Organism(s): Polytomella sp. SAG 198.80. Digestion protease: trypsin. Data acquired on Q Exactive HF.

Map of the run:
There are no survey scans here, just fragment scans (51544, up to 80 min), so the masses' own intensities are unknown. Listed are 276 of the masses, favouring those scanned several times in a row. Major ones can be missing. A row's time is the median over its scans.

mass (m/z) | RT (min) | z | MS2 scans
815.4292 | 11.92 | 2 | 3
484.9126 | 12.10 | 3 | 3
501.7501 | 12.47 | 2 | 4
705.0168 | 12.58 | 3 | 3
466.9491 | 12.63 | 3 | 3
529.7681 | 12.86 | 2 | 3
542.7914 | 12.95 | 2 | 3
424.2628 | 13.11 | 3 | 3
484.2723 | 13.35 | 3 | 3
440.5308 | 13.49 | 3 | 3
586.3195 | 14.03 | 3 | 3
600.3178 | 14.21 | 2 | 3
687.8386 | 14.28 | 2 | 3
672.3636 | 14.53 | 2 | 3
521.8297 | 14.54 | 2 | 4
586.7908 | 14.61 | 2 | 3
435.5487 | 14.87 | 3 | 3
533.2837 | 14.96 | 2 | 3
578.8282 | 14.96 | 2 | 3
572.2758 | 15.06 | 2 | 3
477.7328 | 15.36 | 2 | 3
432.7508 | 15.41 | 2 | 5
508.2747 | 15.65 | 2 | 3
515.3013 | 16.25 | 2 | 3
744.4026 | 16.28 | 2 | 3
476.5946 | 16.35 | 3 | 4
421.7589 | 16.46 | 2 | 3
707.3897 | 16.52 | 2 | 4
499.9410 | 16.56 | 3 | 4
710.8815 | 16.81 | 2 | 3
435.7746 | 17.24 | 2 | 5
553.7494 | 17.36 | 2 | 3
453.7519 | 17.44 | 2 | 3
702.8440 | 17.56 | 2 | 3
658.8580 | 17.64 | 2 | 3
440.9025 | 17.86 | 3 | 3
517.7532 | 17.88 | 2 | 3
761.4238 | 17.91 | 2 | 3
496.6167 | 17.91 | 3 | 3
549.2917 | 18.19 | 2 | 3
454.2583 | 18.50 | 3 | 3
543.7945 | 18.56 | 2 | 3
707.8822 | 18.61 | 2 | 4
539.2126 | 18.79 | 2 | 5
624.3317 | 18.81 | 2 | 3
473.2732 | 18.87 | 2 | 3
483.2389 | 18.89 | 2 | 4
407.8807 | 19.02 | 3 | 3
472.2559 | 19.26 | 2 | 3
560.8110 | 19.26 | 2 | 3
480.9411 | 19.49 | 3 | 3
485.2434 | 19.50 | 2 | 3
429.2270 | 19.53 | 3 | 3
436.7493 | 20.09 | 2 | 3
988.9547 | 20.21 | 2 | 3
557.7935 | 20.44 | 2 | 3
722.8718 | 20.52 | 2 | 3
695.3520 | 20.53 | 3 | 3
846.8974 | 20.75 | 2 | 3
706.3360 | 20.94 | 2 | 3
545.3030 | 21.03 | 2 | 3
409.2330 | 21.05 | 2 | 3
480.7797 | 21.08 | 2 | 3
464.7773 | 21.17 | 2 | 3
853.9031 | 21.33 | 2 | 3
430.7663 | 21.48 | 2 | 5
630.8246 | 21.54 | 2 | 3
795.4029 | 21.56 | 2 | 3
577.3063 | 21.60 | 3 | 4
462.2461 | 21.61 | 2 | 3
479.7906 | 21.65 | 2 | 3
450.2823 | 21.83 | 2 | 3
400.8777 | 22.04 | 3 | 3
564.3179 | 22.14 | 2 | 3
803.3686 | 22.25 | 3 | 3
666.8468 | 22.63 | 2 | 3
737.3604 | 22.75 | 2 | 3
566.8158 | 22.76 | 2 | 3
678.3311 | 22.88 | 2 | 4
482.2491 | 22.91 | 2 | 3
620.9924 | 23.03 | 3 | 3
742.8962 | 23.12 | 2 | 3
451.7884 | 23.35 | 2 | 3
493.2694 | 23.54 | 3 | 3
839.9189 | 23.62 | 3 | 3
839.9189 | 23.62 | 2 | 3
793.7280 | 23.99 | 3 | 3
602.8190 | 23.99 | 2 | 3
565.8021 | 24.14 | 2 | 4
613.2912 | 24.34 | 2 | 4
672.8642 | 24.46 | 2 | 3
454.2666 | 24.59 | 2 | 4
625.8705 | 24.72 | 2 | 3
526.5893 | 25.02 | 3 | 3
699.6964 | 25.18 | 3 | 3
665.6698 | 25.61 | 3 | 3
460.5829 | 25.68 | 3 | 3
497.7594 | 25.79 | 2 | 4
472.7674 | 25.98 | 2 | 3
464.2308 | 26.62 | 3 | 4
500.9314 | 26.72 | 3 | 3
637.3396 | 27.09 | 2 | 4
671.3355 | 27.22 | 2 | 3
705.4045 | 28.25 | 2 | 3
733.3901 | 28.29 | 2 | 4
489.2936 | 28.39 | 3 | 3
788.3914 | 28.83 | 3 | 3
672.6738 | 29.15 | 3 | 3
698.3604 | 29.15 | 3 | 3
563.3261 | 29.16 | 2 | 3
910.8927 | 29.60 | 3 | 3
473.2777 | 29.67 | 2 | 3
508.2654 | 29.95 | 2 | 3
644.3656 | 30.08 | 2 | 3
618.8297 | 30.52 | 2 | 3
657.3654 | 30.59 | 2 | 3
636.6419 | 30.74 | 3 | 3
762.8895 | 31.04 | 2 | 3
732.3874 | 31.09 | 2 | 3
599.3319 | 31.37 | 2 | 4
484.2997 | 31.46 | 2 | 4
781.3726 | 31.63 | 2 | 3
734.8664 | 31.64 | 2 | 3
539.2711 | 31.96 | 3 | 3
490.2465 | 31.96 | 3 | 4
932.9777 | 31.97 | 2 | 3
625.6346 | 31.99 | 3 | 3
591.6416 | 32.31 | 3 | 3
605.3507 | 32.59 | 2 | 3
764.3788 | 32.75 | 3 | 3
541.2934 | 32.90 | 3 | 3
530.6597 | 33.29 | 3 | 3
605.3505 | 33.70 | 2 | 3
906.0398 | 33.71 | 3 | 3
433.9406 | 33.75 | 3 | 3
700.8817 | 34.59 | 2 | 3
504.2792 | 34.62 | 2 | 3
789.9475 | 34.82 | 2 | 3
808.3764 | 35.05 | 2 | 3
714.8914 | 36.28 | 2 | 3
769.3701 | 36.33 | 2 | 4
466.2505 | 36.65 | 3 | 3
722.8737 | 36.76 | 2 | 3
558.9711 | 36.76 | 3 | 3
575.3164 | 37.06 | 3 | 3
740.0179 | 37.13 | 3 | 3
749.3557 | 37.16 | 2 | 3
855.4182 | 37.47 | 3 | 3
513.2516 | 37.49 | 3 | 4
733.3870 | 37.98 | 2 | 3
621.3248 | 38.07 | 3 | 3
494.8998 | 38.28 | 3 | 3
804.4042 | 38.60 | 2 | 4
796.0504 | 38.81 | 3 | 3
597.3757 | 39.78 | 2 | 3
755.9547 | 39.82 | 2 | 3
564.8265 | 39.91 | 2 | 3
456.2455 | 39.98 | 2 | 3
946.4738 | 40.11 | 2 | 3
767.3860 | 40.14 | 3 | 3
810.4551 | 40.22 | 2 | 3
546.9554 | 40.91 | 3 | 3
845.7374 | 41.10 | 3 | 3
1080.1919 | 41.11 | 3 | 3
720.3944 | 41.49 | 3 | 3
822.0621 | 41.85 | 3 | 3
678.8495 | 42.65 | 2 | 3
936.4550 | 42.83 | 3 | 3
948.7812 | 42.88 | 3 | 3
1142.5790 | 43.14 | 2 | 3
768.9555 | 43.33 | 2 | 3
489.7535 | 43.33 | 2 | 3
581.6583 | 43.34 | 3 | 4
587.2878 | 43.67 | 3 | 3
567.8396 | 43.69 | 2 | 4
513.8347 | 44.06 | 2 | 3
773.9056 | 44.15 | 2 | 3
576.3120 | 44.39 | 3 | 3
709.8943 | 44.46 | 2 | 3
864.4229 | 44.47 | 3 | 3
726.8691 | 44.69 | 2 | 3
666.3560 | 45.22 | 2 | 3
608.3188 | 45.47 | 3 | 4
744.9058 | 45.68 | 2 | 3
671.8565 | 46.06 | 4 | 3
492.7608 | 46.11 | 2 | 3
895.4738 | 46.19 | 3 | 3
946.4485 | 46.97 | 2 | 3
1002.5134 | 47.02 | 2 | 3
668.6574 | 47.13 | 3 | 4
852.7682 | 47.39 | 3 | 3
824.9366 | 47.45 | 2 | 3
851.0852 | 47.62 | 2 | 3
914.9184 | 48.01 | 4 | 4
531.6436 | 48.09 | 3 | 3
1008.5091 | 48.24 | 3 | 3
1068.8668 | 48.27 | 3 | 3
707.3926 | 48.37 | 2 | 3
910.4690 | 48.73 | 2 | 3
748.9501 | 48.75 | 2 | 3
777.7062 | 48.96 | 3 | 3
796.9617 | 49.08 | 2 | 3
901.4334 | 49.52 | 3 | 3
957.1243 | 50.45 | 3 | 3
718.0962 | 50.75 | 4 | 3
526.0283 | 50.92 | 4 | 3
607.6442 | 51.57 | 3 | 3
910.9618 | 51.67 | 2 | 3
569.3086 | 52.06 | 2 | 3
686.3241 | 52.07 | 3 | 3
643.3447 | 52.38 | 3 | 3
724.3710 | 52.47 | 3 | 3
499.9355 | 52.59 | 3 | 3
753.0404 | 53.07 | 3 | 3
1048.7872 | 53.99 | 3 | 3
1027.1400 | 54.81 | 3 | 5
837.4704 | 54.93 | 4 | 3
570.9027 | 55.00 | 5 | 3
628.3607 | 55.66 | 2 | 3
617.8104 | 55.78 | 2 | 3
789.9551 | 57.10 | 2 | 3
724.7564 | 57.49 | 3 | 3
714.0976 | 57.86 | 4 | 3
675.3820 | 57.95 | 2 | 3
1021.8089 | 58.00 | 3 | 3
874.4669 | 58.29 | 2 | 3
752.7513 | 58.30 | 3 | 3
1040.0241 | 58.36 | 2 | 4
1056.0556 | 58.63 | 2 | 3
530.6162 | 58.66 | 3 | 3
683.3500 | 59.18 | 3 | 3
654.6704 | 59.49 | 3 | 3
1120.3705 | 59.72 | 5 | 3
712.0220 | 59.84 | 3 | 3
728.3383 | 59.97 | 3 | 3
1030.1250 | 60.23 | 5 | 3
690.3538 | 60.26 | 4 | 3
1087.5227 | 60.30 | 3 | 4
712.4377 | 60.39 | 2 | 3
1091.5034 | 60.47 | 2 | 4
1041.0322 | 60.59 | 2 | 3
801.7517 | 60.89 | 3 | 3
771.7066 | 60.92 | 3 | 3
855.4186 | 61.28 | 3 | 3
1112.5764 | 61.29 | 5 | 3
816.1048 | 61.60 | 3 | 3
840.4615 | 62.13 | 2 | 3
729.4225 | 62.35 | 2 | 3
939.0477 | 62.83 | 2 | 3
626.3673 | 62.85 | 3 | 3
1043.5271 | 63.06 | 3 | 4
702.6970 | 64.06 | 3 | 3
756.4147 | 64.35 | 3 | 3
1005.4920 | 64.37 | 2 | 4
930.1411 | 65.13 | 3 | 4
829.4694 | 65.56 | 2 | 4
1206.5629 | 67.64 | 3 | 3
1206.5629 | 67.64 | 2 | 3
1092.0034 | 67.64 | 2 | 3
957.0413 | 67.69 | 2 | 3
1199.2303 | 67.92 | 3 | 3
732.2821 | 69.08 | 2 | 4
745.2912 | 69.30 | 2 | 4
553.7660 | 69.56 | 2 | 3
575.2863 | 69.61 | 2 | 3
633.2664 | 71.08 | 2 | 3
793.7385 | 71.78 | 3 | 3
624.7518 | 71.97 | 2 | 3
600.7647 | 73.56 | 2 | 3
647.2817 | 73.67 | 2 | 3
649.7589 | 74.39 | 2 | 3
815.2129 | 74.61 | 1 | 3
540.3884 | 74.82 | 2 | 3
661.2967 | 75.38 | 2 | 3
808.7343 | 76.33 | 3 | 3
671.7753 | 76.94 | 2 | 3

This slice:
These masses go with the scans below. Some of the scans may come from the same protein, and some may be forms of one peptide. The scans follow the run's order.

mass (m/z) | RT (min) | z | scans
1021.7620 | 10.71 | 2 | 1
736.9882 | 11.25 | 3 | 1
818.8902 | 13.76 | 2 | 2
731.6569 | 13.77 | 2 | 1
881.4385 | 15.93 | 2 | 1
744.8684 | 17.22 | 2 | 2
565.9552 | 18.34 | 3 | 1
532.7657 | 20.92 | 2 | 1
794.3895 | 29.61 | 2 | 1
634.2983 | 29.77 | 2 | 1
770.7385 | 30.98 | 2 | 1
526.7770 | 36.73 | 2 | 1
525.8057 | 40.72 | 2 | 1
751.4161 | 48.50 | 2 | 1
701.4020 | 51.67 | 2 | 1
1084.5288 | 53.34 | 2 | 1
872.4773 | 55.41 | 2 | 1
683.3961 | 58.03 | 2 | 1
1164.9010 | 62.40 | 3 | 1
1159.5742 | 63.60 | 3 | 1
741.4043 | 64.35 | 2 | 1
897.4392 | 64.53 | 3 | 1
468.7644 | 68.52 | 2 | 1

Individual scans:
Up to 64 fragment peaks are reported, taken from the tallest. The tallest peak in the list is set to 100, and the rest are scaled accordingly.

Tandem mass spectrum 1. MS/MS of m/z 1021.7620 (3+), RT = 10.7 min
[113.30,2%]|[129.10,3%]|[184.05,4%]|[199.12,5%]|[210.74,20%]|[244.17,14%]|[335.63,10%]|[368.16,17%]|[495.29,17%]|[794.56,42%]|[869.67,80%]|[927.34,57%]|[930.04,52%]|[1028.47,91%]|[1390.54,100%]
Candidates:
* KQEEEQQQQQQEEGEEEEEEEGEPK with an M+3 precursor [0.55]
From: P-type ATPase A domain-containing protein (PPAR00522_LOCUS11258, A0A7S0V1S4, Polytomella parva), if the peptide is right
What each peak is:
m/z 1390.54: y12
m/z 1028.47: b8
m/z 244.17: y2
m/z 129.10: y1-18

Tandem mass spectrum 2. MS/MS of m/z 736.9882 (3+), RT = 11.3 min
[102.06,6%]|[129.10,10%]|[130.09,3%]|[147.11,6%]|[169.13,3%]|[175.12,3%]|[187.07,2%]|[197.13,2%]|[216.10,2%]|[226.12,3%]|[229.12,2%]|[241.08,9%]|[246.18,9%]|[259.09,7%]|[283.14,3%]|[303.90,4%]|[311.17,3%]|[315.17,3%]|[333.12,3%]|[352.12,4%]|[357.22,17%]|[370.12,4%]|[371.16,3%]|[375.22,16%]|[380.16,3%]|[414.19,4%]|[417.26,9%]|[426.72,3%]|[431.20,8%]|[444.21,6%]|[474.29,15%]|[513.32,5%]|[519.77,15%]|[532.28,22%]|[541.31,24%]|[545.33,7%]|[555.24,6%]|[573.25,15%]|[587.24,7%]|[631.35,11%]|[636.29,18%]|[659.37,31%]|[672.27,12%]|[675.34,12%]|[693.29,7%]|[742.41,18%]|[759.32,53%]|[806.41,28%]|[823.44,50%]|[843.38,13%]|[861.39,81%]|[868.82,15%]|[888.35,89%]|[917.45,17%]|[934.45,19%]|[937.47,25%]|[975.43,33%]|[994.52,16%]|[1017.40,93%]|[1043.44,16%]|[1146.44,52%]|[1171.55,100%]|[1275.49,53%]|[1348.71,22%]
Candidates:
* KGEEEGEEEEEQM[Oxidation]NAVEVK [0.99]
From: Uncharacterized protein (PPAR00522_LOCUS17545, A0A7S0VER7, Polytomella parva)
What each peak is:
m/z 1017.40: b9
m/z 888.35: b8
m/z 1275.49: b11
m/z 759.32: b7
m/z 1146.44: b10
m/z 659.37: y6
m/z 806.41: y7
m/z 742.41: y7-64
m/z 357.22: y3-18
m/z 375.22: y3
m/z 573.25: b5
m/z 474.29: y4
m/z 129.10: y1-18
m/z 246.18: y2
m/z 241.08: internal-EE-18
m/z 259.09: internal-EE
m/z 545.33: y5
m/z 444.21: b4
m/z 102.06: imm(E)
m/z 147.11: y1
m/z 555.24: b5-18
m/z 315.17: b3
m/z 380.16: b7^2
m/z 333.12: internal-M[Oxidation]NA
m/z 130.09: y1-17
m/z 371.16: b7-18^2
m/z 187.07: internal-GE
m/z 229.12: internal-VE

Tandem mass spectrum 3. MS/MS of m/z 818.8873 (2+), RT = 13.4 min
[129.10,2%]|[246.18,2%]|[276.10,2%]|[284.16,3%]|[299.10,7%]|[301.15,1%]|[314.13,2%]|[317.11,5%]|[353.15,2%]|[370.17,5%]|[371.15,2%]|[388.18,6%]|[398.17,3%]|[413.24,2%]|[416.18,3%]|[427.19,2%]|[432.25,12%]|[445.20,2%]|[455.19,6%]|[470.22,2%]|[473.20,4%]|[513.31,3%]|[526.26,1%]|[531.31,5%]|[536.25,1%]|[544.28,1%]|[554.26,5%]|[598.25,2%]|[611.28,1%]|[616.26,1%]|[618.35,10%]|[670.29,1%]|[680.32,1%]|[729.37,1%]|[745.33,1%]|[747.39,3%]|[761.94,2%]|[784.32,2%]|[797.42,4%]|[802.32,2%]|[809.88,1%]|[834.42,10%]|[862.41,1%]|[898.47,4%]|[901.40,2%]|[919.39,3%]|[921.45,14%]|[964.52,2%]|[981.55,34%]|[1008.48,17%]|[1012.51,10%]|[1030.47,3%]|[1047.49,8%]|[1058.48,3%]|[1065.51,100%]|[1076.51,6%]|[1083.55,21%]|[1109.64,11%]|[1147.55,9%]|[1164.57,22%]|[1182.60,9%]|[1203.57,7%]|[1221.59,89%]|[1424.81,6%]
Candidates:
* DGSGVGVGSSSESVGEVK [0.99]
From: Cytosol aminopeptidase domain-containing protein (PPAR00522_LOCUS12525, A0A7S0V3D5, Polytomella parva)
What each peak is:
m/z 1065.51: y11
m/z 1221.59: y13
m/z 1164.57: y12
m/z 1008.48: y10
m/z 921.45: y9
m/z 432.25: y4
m/z 618.35: y6
m/z 834.42: y8
m/z 1147.55: y12-17
m/z 1047.49: y11-18
m/z 299.10: b4-18
m/z 455.19: b6-18
m/z 388.18: a5
m/z 317.11: b4
m/z 531.31: y5
m/z 554.26: b7-18
m/z 473.20: b6
m/z 398.17: b5-18
m/z 747.39: y7
m/z 416.18: b5
m/z 246.18: y2
m/z 445.20: a6
m/z 129.10: y1-18
m/z 611.28: b8-18
m/z 301.15: internal-GSGV
m/z 809.88: parent-18^2

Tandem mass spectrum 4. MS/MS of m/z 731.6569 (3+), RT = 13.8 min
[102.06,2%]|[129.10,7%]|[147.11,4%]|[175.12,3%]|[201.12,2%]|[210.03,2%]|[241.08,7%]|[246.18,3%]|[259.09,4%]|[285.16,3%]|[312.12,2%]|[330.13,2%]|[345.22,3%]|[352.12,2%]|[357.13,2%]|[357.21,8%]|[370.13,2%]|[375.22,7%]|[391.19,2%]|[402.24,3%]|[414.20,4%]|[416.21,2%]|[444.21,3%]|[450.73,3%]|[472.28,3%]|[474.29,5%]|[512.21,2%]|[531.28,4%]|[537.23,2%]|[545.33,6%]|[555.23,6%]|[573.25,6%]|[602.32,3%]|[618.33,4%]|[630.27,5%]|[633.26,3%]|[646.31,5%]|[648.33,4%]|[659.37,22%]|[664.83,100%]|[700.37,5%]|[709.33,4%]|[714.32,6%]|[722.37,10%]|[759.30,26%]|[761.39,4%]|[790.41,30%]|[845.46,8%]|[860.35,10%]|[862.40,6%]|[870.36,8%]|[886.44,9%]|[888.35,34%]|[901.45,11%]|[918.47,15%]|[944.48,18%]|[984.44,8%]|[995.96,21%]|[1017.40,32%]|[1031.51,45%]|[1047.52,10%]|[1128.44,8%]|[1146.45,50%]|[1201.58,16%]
Compared with scan 2, the neutral mass is about 15.99 Da lighter. Recurring here: scan 2's b9, b10, y1, y2, y3, y4, y5 and y6. Shifted by that mass: scan 2's y7 to 790.41.
Candidates:
* KGEEEGEEEEEQMNAVEVK [0.99]
From: Uncharacterized protein (PPAR00522_LOCUS17545, A0A7S0VER7, Polytomella parva)
What each peak is:
m/z 1146.45: b10
m/z 888.35: b8
m/z 1017.40: b9
m/z 790.41: y7
m/z 759.30: b7
m/z 659.37: y6
m/z 918.47: y8
m/z 901.45: y8-17
m/z 860.35: b15^2
m/z 1047.52: y9
m/z 870.36: b8-18
m/z 1128.44: b10-18
m/z 357.21: y3-18
m/z 129.10: y1-18
m/z 241.08: internal-EE-18
m/z 375.22: y3
m/z 545.33: y5
m/z 555.23: b5-18
m/z 573.25: b5
m/z 474.29: y4
m/z 630.27: b6
m/z 147.11: y1
m/z 259.09: internal-EE
m/z 414.20: internal-NAVE
m/z 246.18: y2
m/z 450.73: y8-18^2
m/z 444.21: b4
m/z 285.16: internal-NAV
m/z 102.06: imm(E)

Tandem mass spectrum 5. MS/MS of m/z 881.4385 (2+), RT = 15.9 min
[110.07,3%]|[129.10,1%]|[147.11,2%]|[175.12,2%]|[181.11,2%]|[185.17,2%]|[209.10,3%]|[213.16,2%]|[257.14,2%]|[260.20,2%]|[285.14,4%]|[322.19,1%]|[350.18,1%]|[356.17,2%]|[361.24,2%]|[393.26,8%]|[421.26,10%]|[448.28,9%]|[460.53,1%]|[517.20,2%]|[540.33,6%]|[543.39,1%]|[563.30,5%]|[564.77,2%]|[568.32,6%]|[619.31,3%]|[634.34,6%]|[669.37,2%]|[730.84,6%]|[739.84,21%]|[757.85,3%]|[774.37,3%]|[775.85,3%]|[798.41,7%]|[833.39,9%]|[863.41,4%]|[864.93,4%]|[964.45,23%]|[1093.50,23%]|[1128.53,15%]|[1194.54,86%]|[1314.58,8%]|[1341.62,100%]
Candidates:
* VLAHFTESNEADSTLK [0.99]
From: Cytosol aminopeptidase domain-containing protein (PPAR00522_LOCUS12525, A0A7S0V3D5, Polytomella parva)
What each peak is:
m/z 1341.62: y12
m/z 1194.54: y11
m/z 964.45: y9
m/z 1093.50: y10
m/z 739.84: y13^2
m/z 1128.53: b10
m/z 421.26: b4
m/z 448.28: y4
m/z 1314.58: b12
m/z 393.26: a4
m/z 798.41: b7
m/z 634.34: y6
m/z 568.32: b5
m/z 730.84: y13-18^2
m/z 540.33: a5
m/z 563.30: y5
m/z 285.14: internal-HF
m/z 209.10: internal-AH
m/z 110.07: imm(H)
m/z 669.37: b6
m/z 564.77: b10^2
m/z 260.20: y2
m/z 356.17: internal-AHF
m/z 213.16: b2
m/z 361.24: y3
m/z 185.17: a2
m/z 147.11: y1
m/z 181.11: internal-AH-28
m/z 322.19: internal-LAH
m/z 129.10: y1-18

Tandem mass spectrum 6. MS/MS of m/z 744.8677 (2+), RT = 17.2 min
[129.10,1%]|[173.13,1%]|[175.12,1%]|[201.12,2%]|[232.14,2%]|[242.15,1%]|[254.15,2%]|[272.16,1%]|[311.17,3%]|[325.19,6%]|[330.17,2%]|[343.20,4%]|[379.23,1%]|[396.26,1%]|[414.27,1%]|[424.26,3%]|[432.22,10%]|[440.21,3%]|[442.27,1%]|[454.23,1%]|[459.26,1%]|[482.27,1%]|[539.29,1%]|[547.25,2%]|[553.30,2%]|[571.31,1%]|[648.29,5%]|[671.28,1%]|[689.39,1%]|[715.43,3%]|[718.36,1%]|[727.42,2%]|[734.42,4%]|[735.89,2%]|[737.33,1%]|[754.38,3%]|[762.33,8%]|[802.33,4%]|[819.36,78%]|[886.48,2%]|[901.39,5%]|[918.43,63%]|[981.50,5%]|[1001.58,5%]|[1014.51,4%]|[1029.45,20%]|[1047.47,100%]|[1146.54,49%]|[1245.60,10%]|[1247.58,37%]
Candidates:
* AGITVEVGNTDAEGR [0.99]
From: Cytosol aminopeptidase domain-containing protein (PPAR00522_LOCUS12525, A0A7S0V3D5, Polytomella parva)
What each peak is:
m/z 1047.47: y10
m/z 819.36: y8
m/z 918.43: y9
m/z 1146.54: y11
m/z 1247.58: y12
m/z 1029.45: y10-18
m/z 432.22: y4
m/z 762.33: y7
m/z 325.19: b4-18
m/z 648.29: y6
m/z 901.39: y9-17
m/z 343.20: b4
m/z 802.33: y8-17
m/z 424.26: b5-18
m/z 232.14: y2
m/z 547.25: y5
m/z 330.17: internal-TVE
m/z 553.30: b6-18
m/z 254.15: internal-GIT-18
m/z 201.12: internal-TV
m/z 272.16: internal-GIT
m/z 414.27: a5
m/z 175.12: y1
m/z 242.15: b3
m/z 571.31: b6
m/z 173.13: internal-TV-28
m/z 442.27: b5

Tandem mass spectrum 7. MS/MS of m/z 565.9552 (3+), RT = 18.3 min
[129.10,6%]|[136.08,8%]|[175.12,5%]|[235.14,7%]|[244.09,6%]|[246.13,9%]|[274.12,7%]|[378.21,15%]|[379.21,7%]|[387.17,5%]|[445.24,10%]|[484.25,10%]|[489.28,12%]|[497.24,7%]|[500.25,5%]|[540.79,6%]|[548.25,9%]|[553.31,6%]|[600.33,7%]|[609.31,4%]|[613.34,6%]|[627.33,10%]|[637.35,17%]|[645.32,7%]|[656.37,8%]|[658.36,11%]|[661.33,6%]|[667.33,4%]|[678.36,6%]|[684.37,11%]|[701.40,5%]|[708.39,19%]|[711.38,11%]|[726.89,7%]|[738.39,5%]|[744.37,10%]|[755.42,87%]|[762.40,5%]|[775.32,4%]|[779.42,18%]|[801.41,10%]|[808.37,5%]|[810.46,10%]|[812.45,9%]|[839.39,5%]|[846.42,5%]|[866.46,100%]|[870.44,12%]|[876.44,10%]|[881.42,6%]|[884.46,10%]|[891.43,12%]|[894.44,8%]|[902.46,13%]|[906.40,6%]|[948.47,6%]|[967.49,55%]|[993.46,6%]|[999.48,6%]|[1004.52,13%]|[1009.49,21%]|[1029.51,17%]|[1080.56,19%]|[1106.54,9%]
Candidates:
* GGEVC[Carbamidomethyl]ILPDPSGRPNK [0.90]
From: Cytosol aminopeptidase domain-containing protein (PPAR00522_LOCUS12525, A0A7S0V3D5, Polytomella parva)
What each peak is:
m/z 755.42: y7
m/z 967.49: y9
m/z 378.21: y7^2
m/z 870.44: y8
m/z 658.36: y6
m/z 484.25: y9^2
m/z 726.89: y13^2
m/z 244.09: b3
m/z 540.79: y10^2
m/z 129.10: y1-18
m/z 738.39: y7-17
m/z 609.31: internal-PSGRPN

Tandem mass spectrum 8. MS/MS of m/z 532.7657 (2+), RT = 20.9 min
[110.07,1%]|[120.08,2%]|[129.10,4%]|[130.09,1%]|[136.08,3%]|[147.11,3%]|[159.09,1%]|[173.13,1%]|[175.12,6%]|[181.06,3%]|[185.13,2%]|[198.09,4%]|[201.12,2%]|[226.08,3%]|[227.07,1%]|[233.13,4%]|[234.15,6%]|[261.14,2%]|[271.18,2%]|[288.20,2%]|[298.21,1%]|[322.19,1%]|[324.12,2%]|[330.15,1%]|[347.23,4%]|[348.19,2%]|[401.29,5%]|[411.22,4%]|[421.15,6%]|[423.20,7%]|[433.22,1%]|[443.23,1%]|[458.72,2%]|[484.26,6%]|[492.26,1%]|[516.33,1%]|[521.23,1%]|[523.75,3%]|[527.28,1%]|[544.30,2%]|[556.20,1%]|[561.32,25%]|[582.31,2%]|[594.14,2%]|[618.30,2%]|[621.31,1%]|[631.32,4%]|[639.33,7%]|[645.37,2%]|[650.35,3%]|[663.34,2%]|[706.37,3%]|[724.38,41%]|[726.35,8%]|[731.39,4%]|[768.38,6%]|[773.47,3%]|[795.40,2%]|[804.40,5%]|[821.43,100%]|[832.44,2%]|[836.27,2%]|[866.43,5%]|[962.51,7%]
Candidates:
* QDPYC[Carbamidomethyl]IIR [0.99]
From: C2 domain-containing protein (PPAR00522_LOCUS21322, A0A7S0VN91, Polytomella parva)
What each peak is:
m/z 821.43: y6
m/z 724.38: y5
m/z 561.32: y4
m/z 175.12: y1
m/z 421.15: internal-PYC[Carbamidomethyl]
m/z 401.29: y3
m/z 804.40: y6-17
m/z 411.22: y6^2
m/z 523.75: parent-18^2
m/z 226.08: b2-18
m/z 136.08: imm(Y)
m/z 288.20: y2
m/z 324.12: b3-17
m/z 271.18: y2-17
m/z 544.30: y4-17
m/z 227.07: b2-17

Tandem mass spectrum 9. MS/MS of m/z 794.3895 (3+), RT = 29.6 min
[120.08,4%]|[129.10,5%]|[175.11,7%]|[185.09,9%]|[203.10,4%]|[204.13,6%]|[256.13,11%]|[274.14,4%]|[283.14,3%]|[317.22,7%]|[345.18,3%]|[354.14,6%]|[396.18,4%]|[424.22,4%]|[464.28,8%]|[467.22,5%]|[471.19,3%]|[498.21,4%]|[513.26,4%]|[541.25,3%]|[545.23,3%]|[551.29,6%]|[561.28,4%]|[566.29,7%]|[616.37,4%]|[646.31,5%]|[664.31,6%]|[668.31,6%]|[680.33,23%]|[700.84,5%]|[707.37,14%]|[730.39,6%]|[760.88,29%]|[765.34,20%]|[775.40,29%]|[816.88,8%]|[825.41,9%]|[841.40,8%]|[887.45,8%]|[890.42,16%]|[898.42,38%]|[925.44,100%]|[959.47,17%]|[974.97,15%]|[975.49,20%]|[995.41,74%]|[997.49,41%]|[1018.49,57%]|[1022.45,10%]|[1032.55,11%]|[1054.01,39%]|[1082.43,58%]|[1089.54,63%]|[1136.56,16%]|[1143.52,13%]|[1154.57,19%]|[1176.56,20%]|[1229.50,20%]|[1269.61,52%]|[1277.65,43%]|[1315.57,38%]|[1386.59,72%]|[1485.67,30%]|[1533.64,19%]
Candidates:
* TTAASVAEESEGERGVVAGDFLGK with an M+1 precursor [0.90]
From: ATP-dependent (S)-NAD(P)H-hydrate dehydratase (PPAR00522_LOCUS1910, A0A7S0YE54, Polytomella parva)
What each peak is:
m/z 925.44: y18^2
m/z 1089.54: y22^2
m/z 1018.49: y20^2
m/z 1054.01: y21^2
m/z 760.88: y15^2
m/z 974.97: y19^2
m/z 707.37: y7
m/z 256.13: b3-18
m/z 825.41: y16^2
m/z 185.09: b2-18
m/z 464.28: y4
m/z 816.88: y16-17^2
m/z 317.22: y3
m/z 204.13: y2
m/z 129.10: y1-18
m/z 274.14: b3
m/z 120.08: imm(F)
m/z 513.26: b6-18
m/z 203.10: b2
m/z 345.18: b4

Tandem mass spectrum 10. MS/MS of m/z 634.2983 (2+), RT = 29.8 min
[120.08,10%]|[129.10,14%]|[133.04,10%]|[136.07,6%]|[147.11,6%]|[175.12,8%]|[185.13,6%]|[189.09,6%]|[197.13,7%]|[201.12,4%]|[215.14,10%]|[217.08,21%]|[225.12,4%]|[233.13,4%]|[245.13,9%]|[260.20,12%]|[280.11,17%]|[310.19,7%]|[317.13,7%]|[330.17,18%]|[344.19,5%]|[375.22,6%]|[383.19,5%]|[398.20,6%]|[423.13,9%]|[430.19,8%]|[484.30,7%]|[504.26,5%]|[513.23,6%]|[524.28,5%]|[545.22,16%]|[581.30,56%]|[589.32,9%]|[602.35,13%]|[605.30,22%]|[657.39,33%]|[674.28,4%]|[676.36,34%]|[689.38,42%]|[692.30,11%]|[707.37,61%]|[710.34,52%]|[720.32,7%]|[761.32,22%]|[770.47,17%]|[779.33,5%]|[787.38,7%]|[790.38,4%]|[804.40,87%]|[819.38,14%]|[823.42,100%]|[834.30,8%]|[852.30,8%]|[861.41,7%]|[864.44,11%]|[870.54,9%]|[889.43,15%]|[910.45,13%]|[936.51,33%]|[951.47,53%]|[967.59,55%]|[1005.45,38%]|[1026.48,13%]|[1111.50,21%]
Candidates:
* GVC[Carbamidomethyl]FDSGGLDIK [0.99]
From: Cytosol aminopeptidase domain-containing protein (PPAR00522_LOCUS12525, A0A7S0V3D5, Polytomella parva)
What each peak is:
m/z 804.40: y8
m/z 951.47: y9
m/z 689.38: y7
m/z 1111.50: y10
m/z 129.10: a2
m/z 602.35: y6
m/z 260.20: y2
m/z 133.04: imm(C(cam))
m/z 120.08: imm(F)
m/z 423.13: internal-C[Carbamidomethyl]FD
m/z 787.38: y8-17
m/z 317.13: b3
m/z 375.22: y3
m/z 147.11: y1

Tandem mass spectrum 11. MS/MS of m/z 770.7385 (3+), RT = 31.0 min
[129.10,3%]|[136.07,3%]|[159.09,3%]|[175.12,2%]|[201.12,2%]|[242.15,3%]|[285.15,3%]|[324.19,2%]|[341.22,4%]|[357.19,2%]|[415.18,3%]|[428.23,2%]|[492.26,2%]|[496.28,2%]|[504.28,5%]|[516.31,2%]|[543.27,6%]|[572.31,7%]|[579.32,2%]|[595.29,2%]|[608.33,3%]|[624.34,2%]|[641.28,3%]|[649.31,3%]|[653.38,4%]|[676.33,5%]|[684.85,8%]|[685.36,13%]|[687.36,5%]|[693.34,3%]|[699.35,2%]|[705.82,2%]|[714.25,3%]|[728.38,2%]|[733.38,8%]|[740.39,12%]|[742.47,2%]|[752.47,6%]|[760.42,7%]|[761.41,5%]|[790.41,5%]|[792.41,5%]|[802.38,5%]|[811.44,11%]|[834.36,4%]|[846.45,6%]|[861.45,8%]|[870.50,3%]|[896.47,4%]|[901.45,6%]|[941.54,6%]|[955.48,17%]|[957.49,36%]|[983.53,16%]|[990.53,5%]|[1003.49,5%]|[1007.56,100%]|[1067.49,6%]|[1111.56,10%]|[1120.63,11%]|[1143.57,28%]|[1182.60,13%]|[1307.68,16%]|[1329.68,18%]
Candidates:
* GEVGQALSLM[Oxidation]STIPVASHGQLAK [0.90]
From: RNA polymerase II-associated protein 3 (PPAR00522_LOCUS19014, A0A7S0VJ50, Polytomella parva)
What each peak is:
m/z 1007.56: y10
m/z 811.44: y8
m/z 1120.63: y11
m/z 990.53: y10-17
m/z 504.28: y10^2
m/z 653.38: y6
m/z 129.10: y1-18
m/z 285.15: internal-VGQ
m/z 516.31: y5
m/z 201.12: y2-17
m/z 728.38: y14^2

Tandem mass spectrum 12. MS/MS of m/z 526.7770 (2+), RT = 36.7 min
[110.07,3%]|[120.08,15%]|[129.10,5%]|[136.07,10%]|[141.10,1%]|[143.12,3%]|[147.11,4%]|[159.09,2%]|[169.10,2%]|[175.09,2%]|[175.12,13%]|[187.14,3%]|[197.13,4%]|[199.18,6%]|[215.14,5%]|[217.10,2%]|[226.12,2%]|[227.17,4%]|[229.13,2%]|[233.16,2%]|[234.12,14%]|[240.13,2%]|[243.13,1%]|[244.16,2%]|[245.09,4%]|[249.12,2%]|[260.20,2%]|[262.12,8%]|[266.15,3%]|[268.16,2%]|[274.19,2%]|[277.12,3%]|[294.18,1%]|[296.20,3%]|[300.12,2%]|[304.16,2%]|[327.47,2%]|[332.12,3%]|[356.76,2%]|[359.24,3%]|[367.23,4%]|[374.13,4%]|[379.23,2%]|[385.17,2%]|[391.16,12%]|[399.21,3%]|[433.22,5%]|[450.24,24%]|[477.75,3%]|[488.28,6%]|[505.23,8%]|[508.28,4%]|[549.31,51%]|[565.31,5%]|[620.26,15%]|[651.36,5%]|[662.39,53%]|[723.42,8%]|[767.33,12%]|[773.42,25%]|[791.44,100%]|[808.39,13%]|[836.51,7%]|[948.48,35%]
Candidates:
* NFEIVGFAR [0.99]
From: RNA-dependent RNA polymerase (PPAR00522_LOCUS19458, A0A7S0VFF8, Polytomella parva)
What each peak is:
m/z 791.44: y7
m/z 662.39: y6
m/z 549.31: y5
m/z 773.42: y7-18
m/z 450.24: y4
m/z 120.08: imm(F)
m/z 234.12: a2
m/z 175.12: y1
m/z 391.16: b3
m/z 262.12: b2
m/z 215.14: internal-EI-28
m/z 433.22: y4-17
m/z 245.09: b2-17
m/z 374.13: b3-17
m/z 277.12: internal-FE
m/z 229.13: y2-17
m/z 304.16: internal-VGF
m/z 249.12: internal-FE-28
m/z 243.13: internal-EI

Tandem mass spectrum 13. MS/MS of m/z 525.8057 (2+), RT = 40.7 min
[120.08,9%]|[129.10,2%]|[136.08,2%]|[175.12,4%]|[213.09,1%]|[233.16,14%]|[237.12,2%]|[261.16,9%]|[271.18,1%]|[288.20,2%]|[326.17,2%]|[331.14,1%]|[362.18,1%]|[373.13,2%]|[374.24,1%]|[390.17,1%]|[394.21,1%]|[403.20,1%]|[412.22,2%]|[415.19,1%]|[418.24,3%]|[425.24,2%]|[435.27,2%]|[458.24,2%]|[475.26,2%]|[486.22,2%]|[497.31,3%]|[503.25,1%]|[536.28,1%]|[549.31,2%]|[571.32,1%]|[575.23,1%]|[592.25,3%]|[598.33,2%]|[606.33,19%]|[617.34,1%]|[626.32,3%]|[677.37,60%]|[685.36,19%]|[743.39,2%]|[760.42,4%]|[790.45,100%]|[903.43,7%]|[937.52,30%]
Candidates:
* IFLAGNFIR [0.99]
From: RNA polymerase II-associated protein 3 (PPAR00522_LOCUS19014, A0A7S0VJ50, Polytomella parva)
What each peak is:
m/z 790.45: y7
m/z 677.37: y6
m/z 937.52: y8
m/z 606.33: y5
m/z 233.16: a2
m/z 120.08: imm(F)
m/z 261.16: b2
m/z 175.12: y1
m/z 418.24: y3-17
m/z 435.27: y3
m/z 598.33: b6-18
m/z 549.31: y4
m/z 288.20: y2
m/z 271.18: y2-17
m/z 374.24: b3
m/z 390.17: internal-AGNF

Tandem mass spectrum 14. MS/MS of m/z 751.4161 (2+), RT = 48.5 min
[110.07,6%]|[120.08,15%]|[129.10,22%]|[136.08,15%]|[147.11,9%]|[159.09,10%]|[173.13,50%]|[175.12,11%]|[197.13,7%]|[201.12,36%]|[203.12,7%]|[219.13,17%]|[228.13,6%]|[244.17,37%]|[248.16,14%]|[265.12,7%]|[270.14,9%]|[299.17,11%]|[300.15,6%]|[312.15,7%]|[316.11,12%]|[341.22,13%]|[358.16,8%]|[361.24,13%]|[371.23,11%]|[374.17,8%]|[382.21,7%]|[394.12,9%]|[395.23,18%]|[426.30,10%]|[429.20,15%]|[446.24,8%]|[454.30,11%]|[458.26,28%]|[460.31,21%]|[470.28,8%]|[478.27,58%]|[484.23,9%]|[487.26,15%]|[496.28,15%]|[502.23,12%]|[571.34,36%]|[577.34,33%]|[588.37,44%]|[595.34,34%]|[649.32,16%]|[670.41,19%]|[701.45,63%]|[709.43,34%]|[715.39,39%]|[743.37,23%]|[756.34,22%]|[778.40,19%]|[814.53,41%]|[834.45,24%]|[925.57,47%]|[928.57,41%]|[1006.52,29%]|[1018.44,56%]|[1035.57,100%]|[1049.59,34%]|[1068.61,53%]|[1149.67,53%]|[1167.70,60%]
Candidates:
* LGEEMQLLGAVITK [0.99]
From: ATP-dependent (S)-NAD(P)H-hydrate dehydratase (PPAR00522_LOCUS1910, A0A7S0YE54, Polytomella parva)
What each peak is:
m/z 701.45: y7
m/z 925.57: y9-17
m/z 588.37: y6
m/z 814.53: y8
m/z 571.34: y6-17
m/z 129.10: y1-18
m/z 460.31: y4
m/z 429.20: b4
m/z 248.16: y2
m/z 361.24: y3
m/z 502.23: internal-EMQL
m/z 316.11: internal-GEE
m/z 147.11: y1
m/z 228.13: internal-GAV
m/z 300.15: b3

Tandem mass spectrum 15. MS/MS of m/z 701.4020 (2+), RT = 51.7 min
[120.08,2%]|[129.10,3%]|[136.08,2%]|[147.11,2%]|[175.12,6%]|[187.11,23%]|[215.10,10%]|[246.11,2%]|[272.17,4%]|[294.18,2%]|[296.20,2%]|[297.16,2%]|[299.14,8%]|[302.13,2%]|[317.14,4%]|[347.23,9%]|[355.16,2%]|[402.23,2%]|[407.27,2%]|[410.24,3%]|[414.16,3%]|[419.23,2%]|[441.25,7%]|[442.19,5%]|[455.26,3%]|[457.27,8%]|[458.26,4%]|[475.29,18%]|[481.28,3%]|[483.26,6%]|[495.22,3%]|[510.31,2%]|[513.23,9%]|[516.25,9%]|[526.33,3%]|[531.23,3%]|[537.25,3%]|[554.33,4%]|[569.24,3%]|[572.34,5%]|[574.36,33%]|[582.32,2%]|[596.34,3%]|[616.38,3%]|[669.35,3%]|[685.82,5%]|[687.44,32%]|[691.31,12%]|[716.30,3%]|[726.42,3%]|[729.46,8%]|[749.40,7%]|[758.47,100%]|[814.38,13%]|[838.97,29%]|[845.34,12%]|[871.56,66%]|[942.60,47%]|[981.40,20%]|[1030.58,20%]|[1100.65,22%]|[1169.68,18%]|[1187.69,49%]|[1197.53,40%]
Candidates: unassigned

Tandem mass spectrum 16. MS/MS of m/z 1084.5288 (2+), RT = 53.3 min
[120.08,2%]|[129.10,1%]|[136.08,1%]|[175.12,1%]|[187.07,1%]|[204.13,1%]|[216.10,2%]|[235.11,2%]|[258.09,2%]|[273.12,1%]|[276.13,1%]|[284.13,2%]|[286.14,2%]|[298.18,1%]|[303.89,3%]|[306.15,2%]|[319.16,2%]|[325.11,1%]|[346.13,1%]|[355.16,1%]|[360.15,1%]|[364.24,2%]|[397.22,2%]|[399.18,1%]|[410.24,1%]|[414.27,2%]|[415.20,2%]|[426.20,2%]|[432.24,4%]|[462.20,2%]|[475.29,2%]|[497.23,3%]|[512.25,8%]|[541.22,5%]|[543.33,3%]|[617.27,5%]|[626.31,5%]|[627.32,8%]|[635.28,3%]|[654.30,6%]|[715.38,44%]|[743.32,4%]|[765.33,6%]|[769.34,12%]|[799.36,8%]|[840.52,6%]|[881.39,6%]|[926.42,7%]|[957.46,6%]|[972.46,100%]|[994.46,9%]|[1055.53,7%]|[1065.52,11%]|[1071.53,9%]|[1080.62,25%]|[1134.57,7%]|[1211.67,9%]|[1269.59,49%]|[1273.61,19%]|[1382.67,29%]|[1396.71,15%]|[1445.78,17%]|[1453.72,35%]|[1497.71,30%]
Candidates:
* SLSPADAAALGFALGHYSFDR with an M+2 precursor [0.55]
From: Cytosol aminopeptidase domain-containing protein (PPAR00522_LOCUS12525, A0A7S0V3D5, Polytomella parva), if the peptide is right
What each peak is:
m/z 1269.59: y11
m/z 1453.72: y13
m/z 1382.67: y12
m/z 1065.52: y9
m/z 994.46: y8
m/z 881.39: y7
m/z 426.20: internal-PADAA
m/z 284.13: internal-PAD
m/z 120.08: imm(F)
m/z 136.08: imm(Y)
m/z 175.12: y1
m/z 355.16: internal-PADA
m/z 273.12: y2-17
m/z 276.13: internal-GFA
m/z 298.18: internal-LSP

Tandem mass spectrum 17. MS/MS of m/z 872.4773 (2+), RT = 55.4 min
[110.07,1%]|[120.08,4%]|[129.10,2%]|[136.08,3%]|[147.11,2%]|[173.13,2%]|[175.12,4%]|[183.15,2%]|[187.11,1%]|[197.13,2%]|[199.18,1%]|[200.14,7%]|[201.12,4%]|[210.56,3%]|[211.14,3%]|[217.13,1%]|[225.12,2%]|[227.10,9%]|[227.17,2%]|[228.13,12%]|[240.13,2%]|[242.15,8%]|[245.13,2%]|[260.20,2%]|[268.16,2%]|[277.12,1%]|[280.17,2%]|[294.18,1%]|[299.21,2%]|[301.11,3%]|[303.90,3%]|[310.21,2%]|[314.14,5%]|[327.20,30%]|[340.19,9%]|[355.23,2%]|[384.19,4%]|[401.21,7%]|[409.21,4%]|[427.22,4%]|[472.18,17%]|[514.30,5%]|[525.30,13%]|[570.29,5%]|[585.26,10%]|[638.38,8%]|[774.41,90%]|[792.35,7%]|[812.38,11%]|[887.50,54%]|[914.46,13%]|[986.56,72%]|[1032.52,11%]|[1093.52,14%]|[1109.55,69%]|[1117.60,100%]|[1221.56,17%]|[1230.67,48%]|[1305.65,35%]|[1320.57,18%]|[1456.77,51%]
Candidates:
* SLSPELMVLPYLPER [0.99]
From: ATP-dependent (S)-NAD(P)H-hydrate dehydratase (PPAR00522_LOCUS1910, A0A7S0YE54, Polytomella parva)
What each peak is:
m/z 1117.60: y9
m/z 774.41: y6
m/z 986.56: y8
m/z 887.50: y7
m/z 1456.77: y12
m/z 1230.67: y10
m/z 340.19: internal-PEL
m/z 227.10: internal-PE
m/z 401.21: y3
m/z 514.30: y4
m/z 570.29: internal-PELMV
m/z 314.14: internal-SPE
m/z 384.19: y3-17
m/z 175.12: y1
m/z 201.12: b2
m/z 136.08: imm(Y)
m/z 211.14: internal-LP
m/z 183.15: internal-LP-28
m/z 173.13: a2
m/z 245.13: internal-LM

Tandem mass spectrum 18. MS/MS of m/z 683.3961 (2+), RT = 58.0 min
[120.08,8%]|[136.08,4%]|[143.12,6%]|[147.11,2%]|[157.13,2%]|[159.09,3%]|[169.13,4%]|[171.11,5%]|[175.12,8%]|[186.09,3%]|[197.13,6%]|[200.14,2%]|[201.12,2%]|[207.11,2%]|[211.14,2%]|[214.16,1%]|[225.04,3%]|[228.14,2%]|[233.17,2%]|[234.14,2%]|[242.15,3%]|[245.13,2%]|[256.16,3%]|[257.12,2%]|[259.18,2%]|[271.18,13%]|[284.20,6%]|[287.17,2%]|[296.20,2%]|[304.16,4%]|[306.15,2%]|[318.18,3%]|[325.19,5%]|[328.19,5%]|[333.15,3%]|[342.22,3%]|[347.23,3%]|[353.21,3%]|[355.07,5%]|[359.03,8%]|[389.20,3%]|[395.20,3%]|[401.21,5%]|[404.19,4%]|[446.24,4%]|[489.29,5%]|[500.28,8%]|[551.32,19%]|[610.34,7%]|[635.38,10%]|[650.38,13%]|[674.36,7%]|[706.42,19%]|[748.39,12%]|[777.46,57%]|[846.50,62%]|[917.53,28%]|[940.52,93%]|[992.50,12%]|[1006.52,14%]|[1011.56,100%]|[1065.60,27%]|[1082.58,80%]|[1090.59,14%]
Candidates:
* VALAAYAASFLIR [0.99]
From: ATP-dependent (S)-NAD(P)H-hydrate dehydratase (PPAR00522_LOCUS1910, A0A7S0YE54, Polytomella parva)
What each peak is:
m/z 1011.56: y9
m/z 940.52: y8
m/z 1082.58: y10
m/z 777.46: y7
m/z 706.42: y6
m/z 271.18: y2-17
m/z 635.38: y5
m/z 175.12: y1
m/z 120.08: imm(F)
m/z 143.12: a2
m/z 284.20: b3
m/z 171.11: b2
m/z 136.08: imm(Y)
m/z 256.16: internal-ALA
Likely interfering peptide: AGGIFAPVVGFLSK, 2+, precursor 681.89. Ions: y1 147.11, b3 186.09, y2 234.14, y3 347.23, y5 551.32, y6 650.38

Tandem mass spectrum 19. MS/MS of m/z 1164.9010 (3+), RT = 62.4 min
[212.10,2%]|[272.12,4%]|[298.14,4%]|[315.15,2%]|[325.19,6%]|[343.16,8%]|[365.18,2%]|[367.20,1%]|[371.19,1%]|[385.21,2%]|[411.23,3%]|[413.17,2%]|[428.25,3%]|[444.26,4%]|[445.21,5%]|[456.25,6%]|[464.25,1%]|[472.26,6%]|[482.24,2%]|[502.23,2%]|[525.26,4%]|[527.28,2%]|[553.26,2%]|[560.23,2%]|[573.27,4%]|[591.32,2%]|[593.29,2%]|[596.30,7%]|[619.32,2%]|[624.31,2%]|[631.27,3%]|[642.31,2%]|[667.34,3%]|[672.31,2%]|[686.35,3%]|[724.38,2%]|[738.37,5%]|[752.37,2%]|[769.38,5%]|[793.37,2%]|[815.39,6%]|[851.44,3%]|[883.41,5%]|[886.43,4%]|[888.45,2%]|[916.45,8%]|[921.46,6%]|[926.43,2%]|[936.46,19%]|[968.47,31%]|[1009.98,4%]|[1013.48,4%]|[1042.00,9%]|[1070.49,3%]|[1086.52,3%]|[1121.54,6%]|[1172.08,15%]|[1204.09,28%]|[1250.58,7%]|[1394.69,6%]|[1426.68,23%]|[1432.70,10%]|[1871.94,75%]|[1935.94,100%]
Candidates:
* AAEALADPAEFPNLFPGFAEALEAEKEAEVM[Oxidation]AK [0.90]
From: RNA polymerase II-associated protein 3 (PPAR00522_LOCUS19014, A0A7S0VJ50, Polytomella parva)
What each peak is:
m/z 1935.94: y18
m/z 1871.94: y18-64
m/z 968.47: y18^2
m/z 1204.09: y22^2
m/z 936.46: y18-64^2
m/z 1042.00: y19^2
m/z 343.16: b4
m/z 1250.58: y11
m/z 456.25: b5
m/z 472.26: internal-FPNL
m/z 921.46: y8
m/z 1121.54: y10
m/z 325.19: internal-PNL
m/z 445.21: internal-PAEF
m/z 272.12: b3
m/z 298.14: internal-PAE
m/z 1086.52: b11
m/z 428.25: a5
m/z 413.17: internal-DPAE
m/z 642.31: b7
m/z 593.29: y5
m/z 385.21: internal-AEAL
m/z 793.37: y7
m/z 624.31: b7-18
m/z 212.10: internal-PN
m/z 502.23: internal-PGFAE
m/z 527.28: b6
m/z 365.18: y3
m/z 464.25: y4

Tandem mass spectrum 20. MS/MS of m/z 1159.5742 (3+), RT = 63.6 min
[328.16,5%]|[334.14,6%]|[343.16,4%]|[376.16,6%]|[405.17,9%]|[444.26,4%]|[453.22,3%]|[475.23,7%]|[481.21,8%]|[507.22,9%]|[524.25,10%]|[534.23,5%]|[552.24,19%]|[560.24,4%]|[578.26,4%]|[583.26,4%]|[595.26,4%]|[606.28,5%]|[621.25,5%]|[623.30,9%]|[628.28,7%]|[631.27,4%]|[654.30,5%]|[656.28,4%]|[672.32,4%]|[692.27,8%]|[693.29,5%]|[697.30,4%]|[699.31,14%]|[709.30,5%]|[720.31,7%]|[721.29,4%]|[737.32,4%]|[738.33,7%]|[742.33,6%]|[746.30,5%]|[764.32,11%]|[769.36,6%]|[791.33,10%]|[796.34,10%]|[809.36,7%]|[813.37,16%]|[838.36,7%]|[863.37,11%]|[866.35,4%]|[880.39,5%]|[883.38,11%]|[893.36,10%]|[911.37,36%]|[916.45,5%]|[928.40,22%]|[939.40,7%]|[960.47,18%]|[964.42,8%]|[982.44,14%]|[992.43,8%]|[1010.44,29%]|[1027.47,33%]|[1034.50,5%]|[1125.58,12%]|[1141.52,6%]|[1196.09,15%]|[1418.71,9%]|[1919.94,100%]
Relative to scan 19, this peptide measures about 15.98 Da lighter. Shared peaks include scan 19's b4. Moved by the same mass, divided by the ion's charge: scan 19's y18 to 1919.94, y18^2 to 960.47, y22^2 to 1196.09.
Candidates:
* AAEALADPAEFPNLFPGFAEALEAEKEAEVMAK [0.60]
From: RNA polymerase II-associated protein 3 (PPAR00522_LOCUS19014, A0A7S0VJ50, Polytomella parva), if the peptide is right
What each peak is:
m/z 1919.94: y18
m/z 960.47: y18^2
m/z 1196.09: y22^2
m/z 1418.71: y13
m/z 405.17: internal-GFAE
m/z 1034.50: y9
m/z 343.16: b4

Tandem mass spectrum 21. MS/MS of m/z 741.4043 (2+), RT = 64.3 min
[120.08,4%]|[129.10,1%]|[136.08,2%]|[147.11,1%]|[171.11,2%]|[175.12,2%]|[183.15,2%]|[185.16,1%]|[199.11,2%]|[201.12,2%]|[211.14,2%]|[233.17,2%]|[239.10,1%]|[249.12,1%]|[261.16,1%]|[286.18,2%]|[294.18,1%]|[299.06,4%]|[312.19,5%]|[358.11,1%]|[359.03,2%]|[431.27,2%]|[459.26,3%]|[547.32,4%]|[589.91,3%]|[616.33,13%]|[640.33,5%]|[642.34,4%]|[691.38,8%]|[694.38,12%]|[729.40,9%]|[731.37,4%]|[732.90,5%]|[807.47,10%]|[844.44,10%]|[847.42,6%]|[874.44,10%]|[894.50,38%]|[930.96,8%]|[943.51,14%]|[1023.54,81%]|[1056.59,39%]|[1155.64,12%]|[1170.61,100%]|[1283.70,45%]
Candidates:
* TPLFESLFTALSR [0.99]
From: Mon2/Sec7/BIG1-like HUS domain-containing protein (PPAR00522_LOCUS20954, A0A7S0YSJ0, Polytomella parva)
What each peak is:
m/z 1170.61: y10
m/z 1023.54: y9
m/z 1283.70: y11
m/z 894.50: y8
m/z 694.38: y6
m/z 807.47: y7
m/z 732.90: parent-17^2
m/z 312.19: b3
m/z 547.32: y5
m/z 120.08: imm(F)
m/z 459.26: b4
m/z 431.27: a4
m/z 199.11: b2
m/z 175.12: y1
m/z 171.11: a2
m/z 233.17: internal-LF-28
m/z 286.18: internal-TAL
m/z 201.12: internal-SL
m/z 183.15: internal-PL-28
m/z 211.14: internal-PL
m/z 261.16: internal-LF
m/z 294.18: b3-18
m/z 249.12: internal-FT

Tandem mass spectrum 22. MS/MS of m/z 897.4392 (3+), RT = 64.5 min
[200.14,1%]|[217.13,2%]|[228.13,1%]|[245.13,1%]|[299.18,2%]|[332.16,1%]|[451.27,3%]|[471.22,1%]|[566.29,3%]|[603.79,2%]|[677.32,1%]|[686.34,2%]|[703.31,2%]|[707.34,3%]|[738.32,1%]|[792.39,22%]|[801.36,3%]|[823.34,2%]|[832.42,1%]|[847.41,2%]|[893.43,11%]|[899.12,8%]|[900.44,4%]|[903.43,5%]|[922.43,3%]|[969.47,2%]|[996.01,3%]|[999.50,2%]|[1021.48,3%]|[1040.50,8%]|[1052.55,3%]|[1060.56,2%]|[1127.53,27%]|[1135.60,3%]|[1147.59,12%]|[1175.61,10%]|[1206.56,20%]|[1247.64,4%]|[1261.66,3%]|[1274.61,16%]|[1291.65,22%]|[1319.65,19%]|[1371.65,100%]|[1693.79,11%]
Candidates: no peptide assigned

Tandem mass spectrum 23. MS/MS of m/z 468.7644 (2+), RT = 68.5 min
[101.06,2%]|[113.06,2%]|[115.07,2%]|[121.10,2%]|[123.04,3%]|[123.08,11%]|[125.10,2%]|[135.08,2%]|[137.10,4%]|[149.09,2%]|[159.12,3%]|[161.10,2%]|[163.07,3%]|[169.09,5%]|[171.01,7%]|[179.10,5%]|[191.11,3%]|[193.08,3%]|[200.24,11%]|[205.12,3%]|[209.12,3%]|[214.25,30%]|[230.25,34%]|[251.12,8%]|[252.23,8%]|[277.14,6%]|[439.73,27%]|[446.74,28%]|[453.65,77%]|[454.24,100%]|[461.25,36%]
Candidates: unassigned

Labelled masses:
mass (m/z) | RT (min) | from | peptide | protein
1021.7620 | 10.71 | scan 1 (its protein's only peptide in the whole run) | KQEEEQQQQQQEEGEEEEEEEGEPK with an M+3 precursor (uncertain) | P-type ATPase A domain-containing protein (A0A7S0V1S4), if the peptide is right (rests on one peptide)
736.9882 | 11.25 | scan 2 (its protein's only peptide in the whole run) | KGEEEGEEEEEQM[Oxidation]NAVEVK | Uncharacterized protein (A0A7S0VER7) (rests on one peptide)
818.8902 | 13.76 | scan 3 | DGSGVGVGSSSESVGEVK | Cytosol aminopeptidase domain-containing protein (A0A7S0V3D5)
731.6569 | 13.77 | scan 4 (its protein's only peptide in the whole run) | KGEEEGEEEEEQMNAVEVK | Uncharacterized protein (A0A7S0VER7) (rests on one peptide)
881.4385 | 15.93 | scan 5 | VLAHFTESNEADSTLK | Cytosol aminopeptidase domain-containing protein (A0A7S0V3D5)
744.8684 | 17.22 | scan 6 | AGITVEVGNTDAEGR | Cytosol aminopeptidase domain-containing protein (A0A7S0V3D5)
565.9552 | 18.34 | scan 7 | GGEVC[Carbamidomethyl]ILPDPSGRPNK | Cytosol aminopeptidase domain-containing protein (A0A7S0V3D5)
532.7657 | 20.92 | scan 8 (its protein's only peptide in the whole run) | QDPYC[Carbamidomethyl]IIR | C2 domain-containing protein (A0A7S0VN91) (rests on one peptide)
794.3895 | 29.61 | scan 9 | TTAASVAEESEGERGVVAGDFLGK with an M+1 precursor | ATP-dependent (S)-NAD(P)H-hydrate dehydratase (A0A7S0YE54)
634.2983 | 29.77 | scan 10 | GVC[Carbamidomethyl]FDSGGLDIK | Cytosol aminopeptidase domain-containing protein (A0A7S0V3D5)
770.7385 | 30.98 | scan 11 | GEVGQALSLM[Oxidation]STIPVASHGQLAK | RNA polymerase II-associated protein 3 (A0A7S0VJ50)
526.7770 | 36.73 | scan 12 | NFEIVGFAR | RNA-dependent RNA polymerase (A0A7S0VFF8)
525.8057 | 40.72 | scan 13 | IFLAGNFIR | RNA polymerase II-associated protein 3 (A0A7S0VJ50)
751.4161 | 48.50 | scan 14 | LGEEMQLLGAVITK | ATP-dependent (S)-NAD(P)H-hydrate dehydratase (A0A7S0YE54)
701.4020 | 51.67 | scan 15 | unknown | -
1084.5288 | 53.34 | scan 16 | SLSPADAAALGFALGHYSFDR with an M+2 precursor (uncertain) | Cytosol aminopeptidase domain-containing protein (A0A7S0V3D5), if the peptide is right
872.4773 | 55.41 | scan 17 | SLSPELMVLPYLPER | ATP-dependent (S)-NAD(P)H-hydrate dehydratase (A0A7S0YE54)
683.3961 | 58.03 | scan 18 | VALAAYAASFLIR | ATP-dependent (S)-NAD(P)H-hydrate dehydratase (A0A7S0YE54)
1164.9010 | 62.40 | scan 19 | AAEALADPAEFPNLFPGFAEALEAEKEAEVM[Oxidation]AK | RNA polymerase II-associated protein 3 (A0A7S0VJ50)
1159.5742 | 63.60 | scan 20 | AAEALADPAEFPNLFPGFAEALEAEKEAEVMAK (uncertain) | RNA polymerase II-associated protein 3 (A0A7S0VJ50), if the peptide is right
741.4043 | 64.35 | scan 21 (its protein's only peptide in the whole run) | TPLFESLFTALSR | Mon2/Sec7/BIG1-like HUS domain-containing protein (A0A7S0YSJ0) (rests on one peptide)
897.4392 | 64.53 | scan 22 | unknown | -
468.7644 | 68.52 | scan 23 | unknown | -

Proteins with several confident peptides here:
- Scans 3, 5, 6, 7 and 10: 5 peptides of Cytosol aminopeptidase domain-containing protein (PPAR00522_LOCUS12525, A0A7S0V3D5, Polytomella parva). These scans cover residues 81-96, 140-155, 321-338, 403-414 and 474-488 of its 520 residues. Scan 16 may belong here too.
- Scans 9, 14, 17 and 18: 4 peptides of ATP-dependent (S)-NAD(P)H-hydrate dehydratase (PPAR00522_LOCUS1910, A0A7S0YE54, Polytomella parva). These scans cover residues 129-143, 288-301 and 408-444 of its 455 residues.
- Scans 11, 13 and 19: 3 peptides of RNA polymerase II-associated protein 3 (PPAR00522_LOCUS19014, A0A7S0VJ50, Polytomella parva). These scans cover residues 102-124, 285-317 and 449-457 of its 912 residues. Scan 20 may belong here too.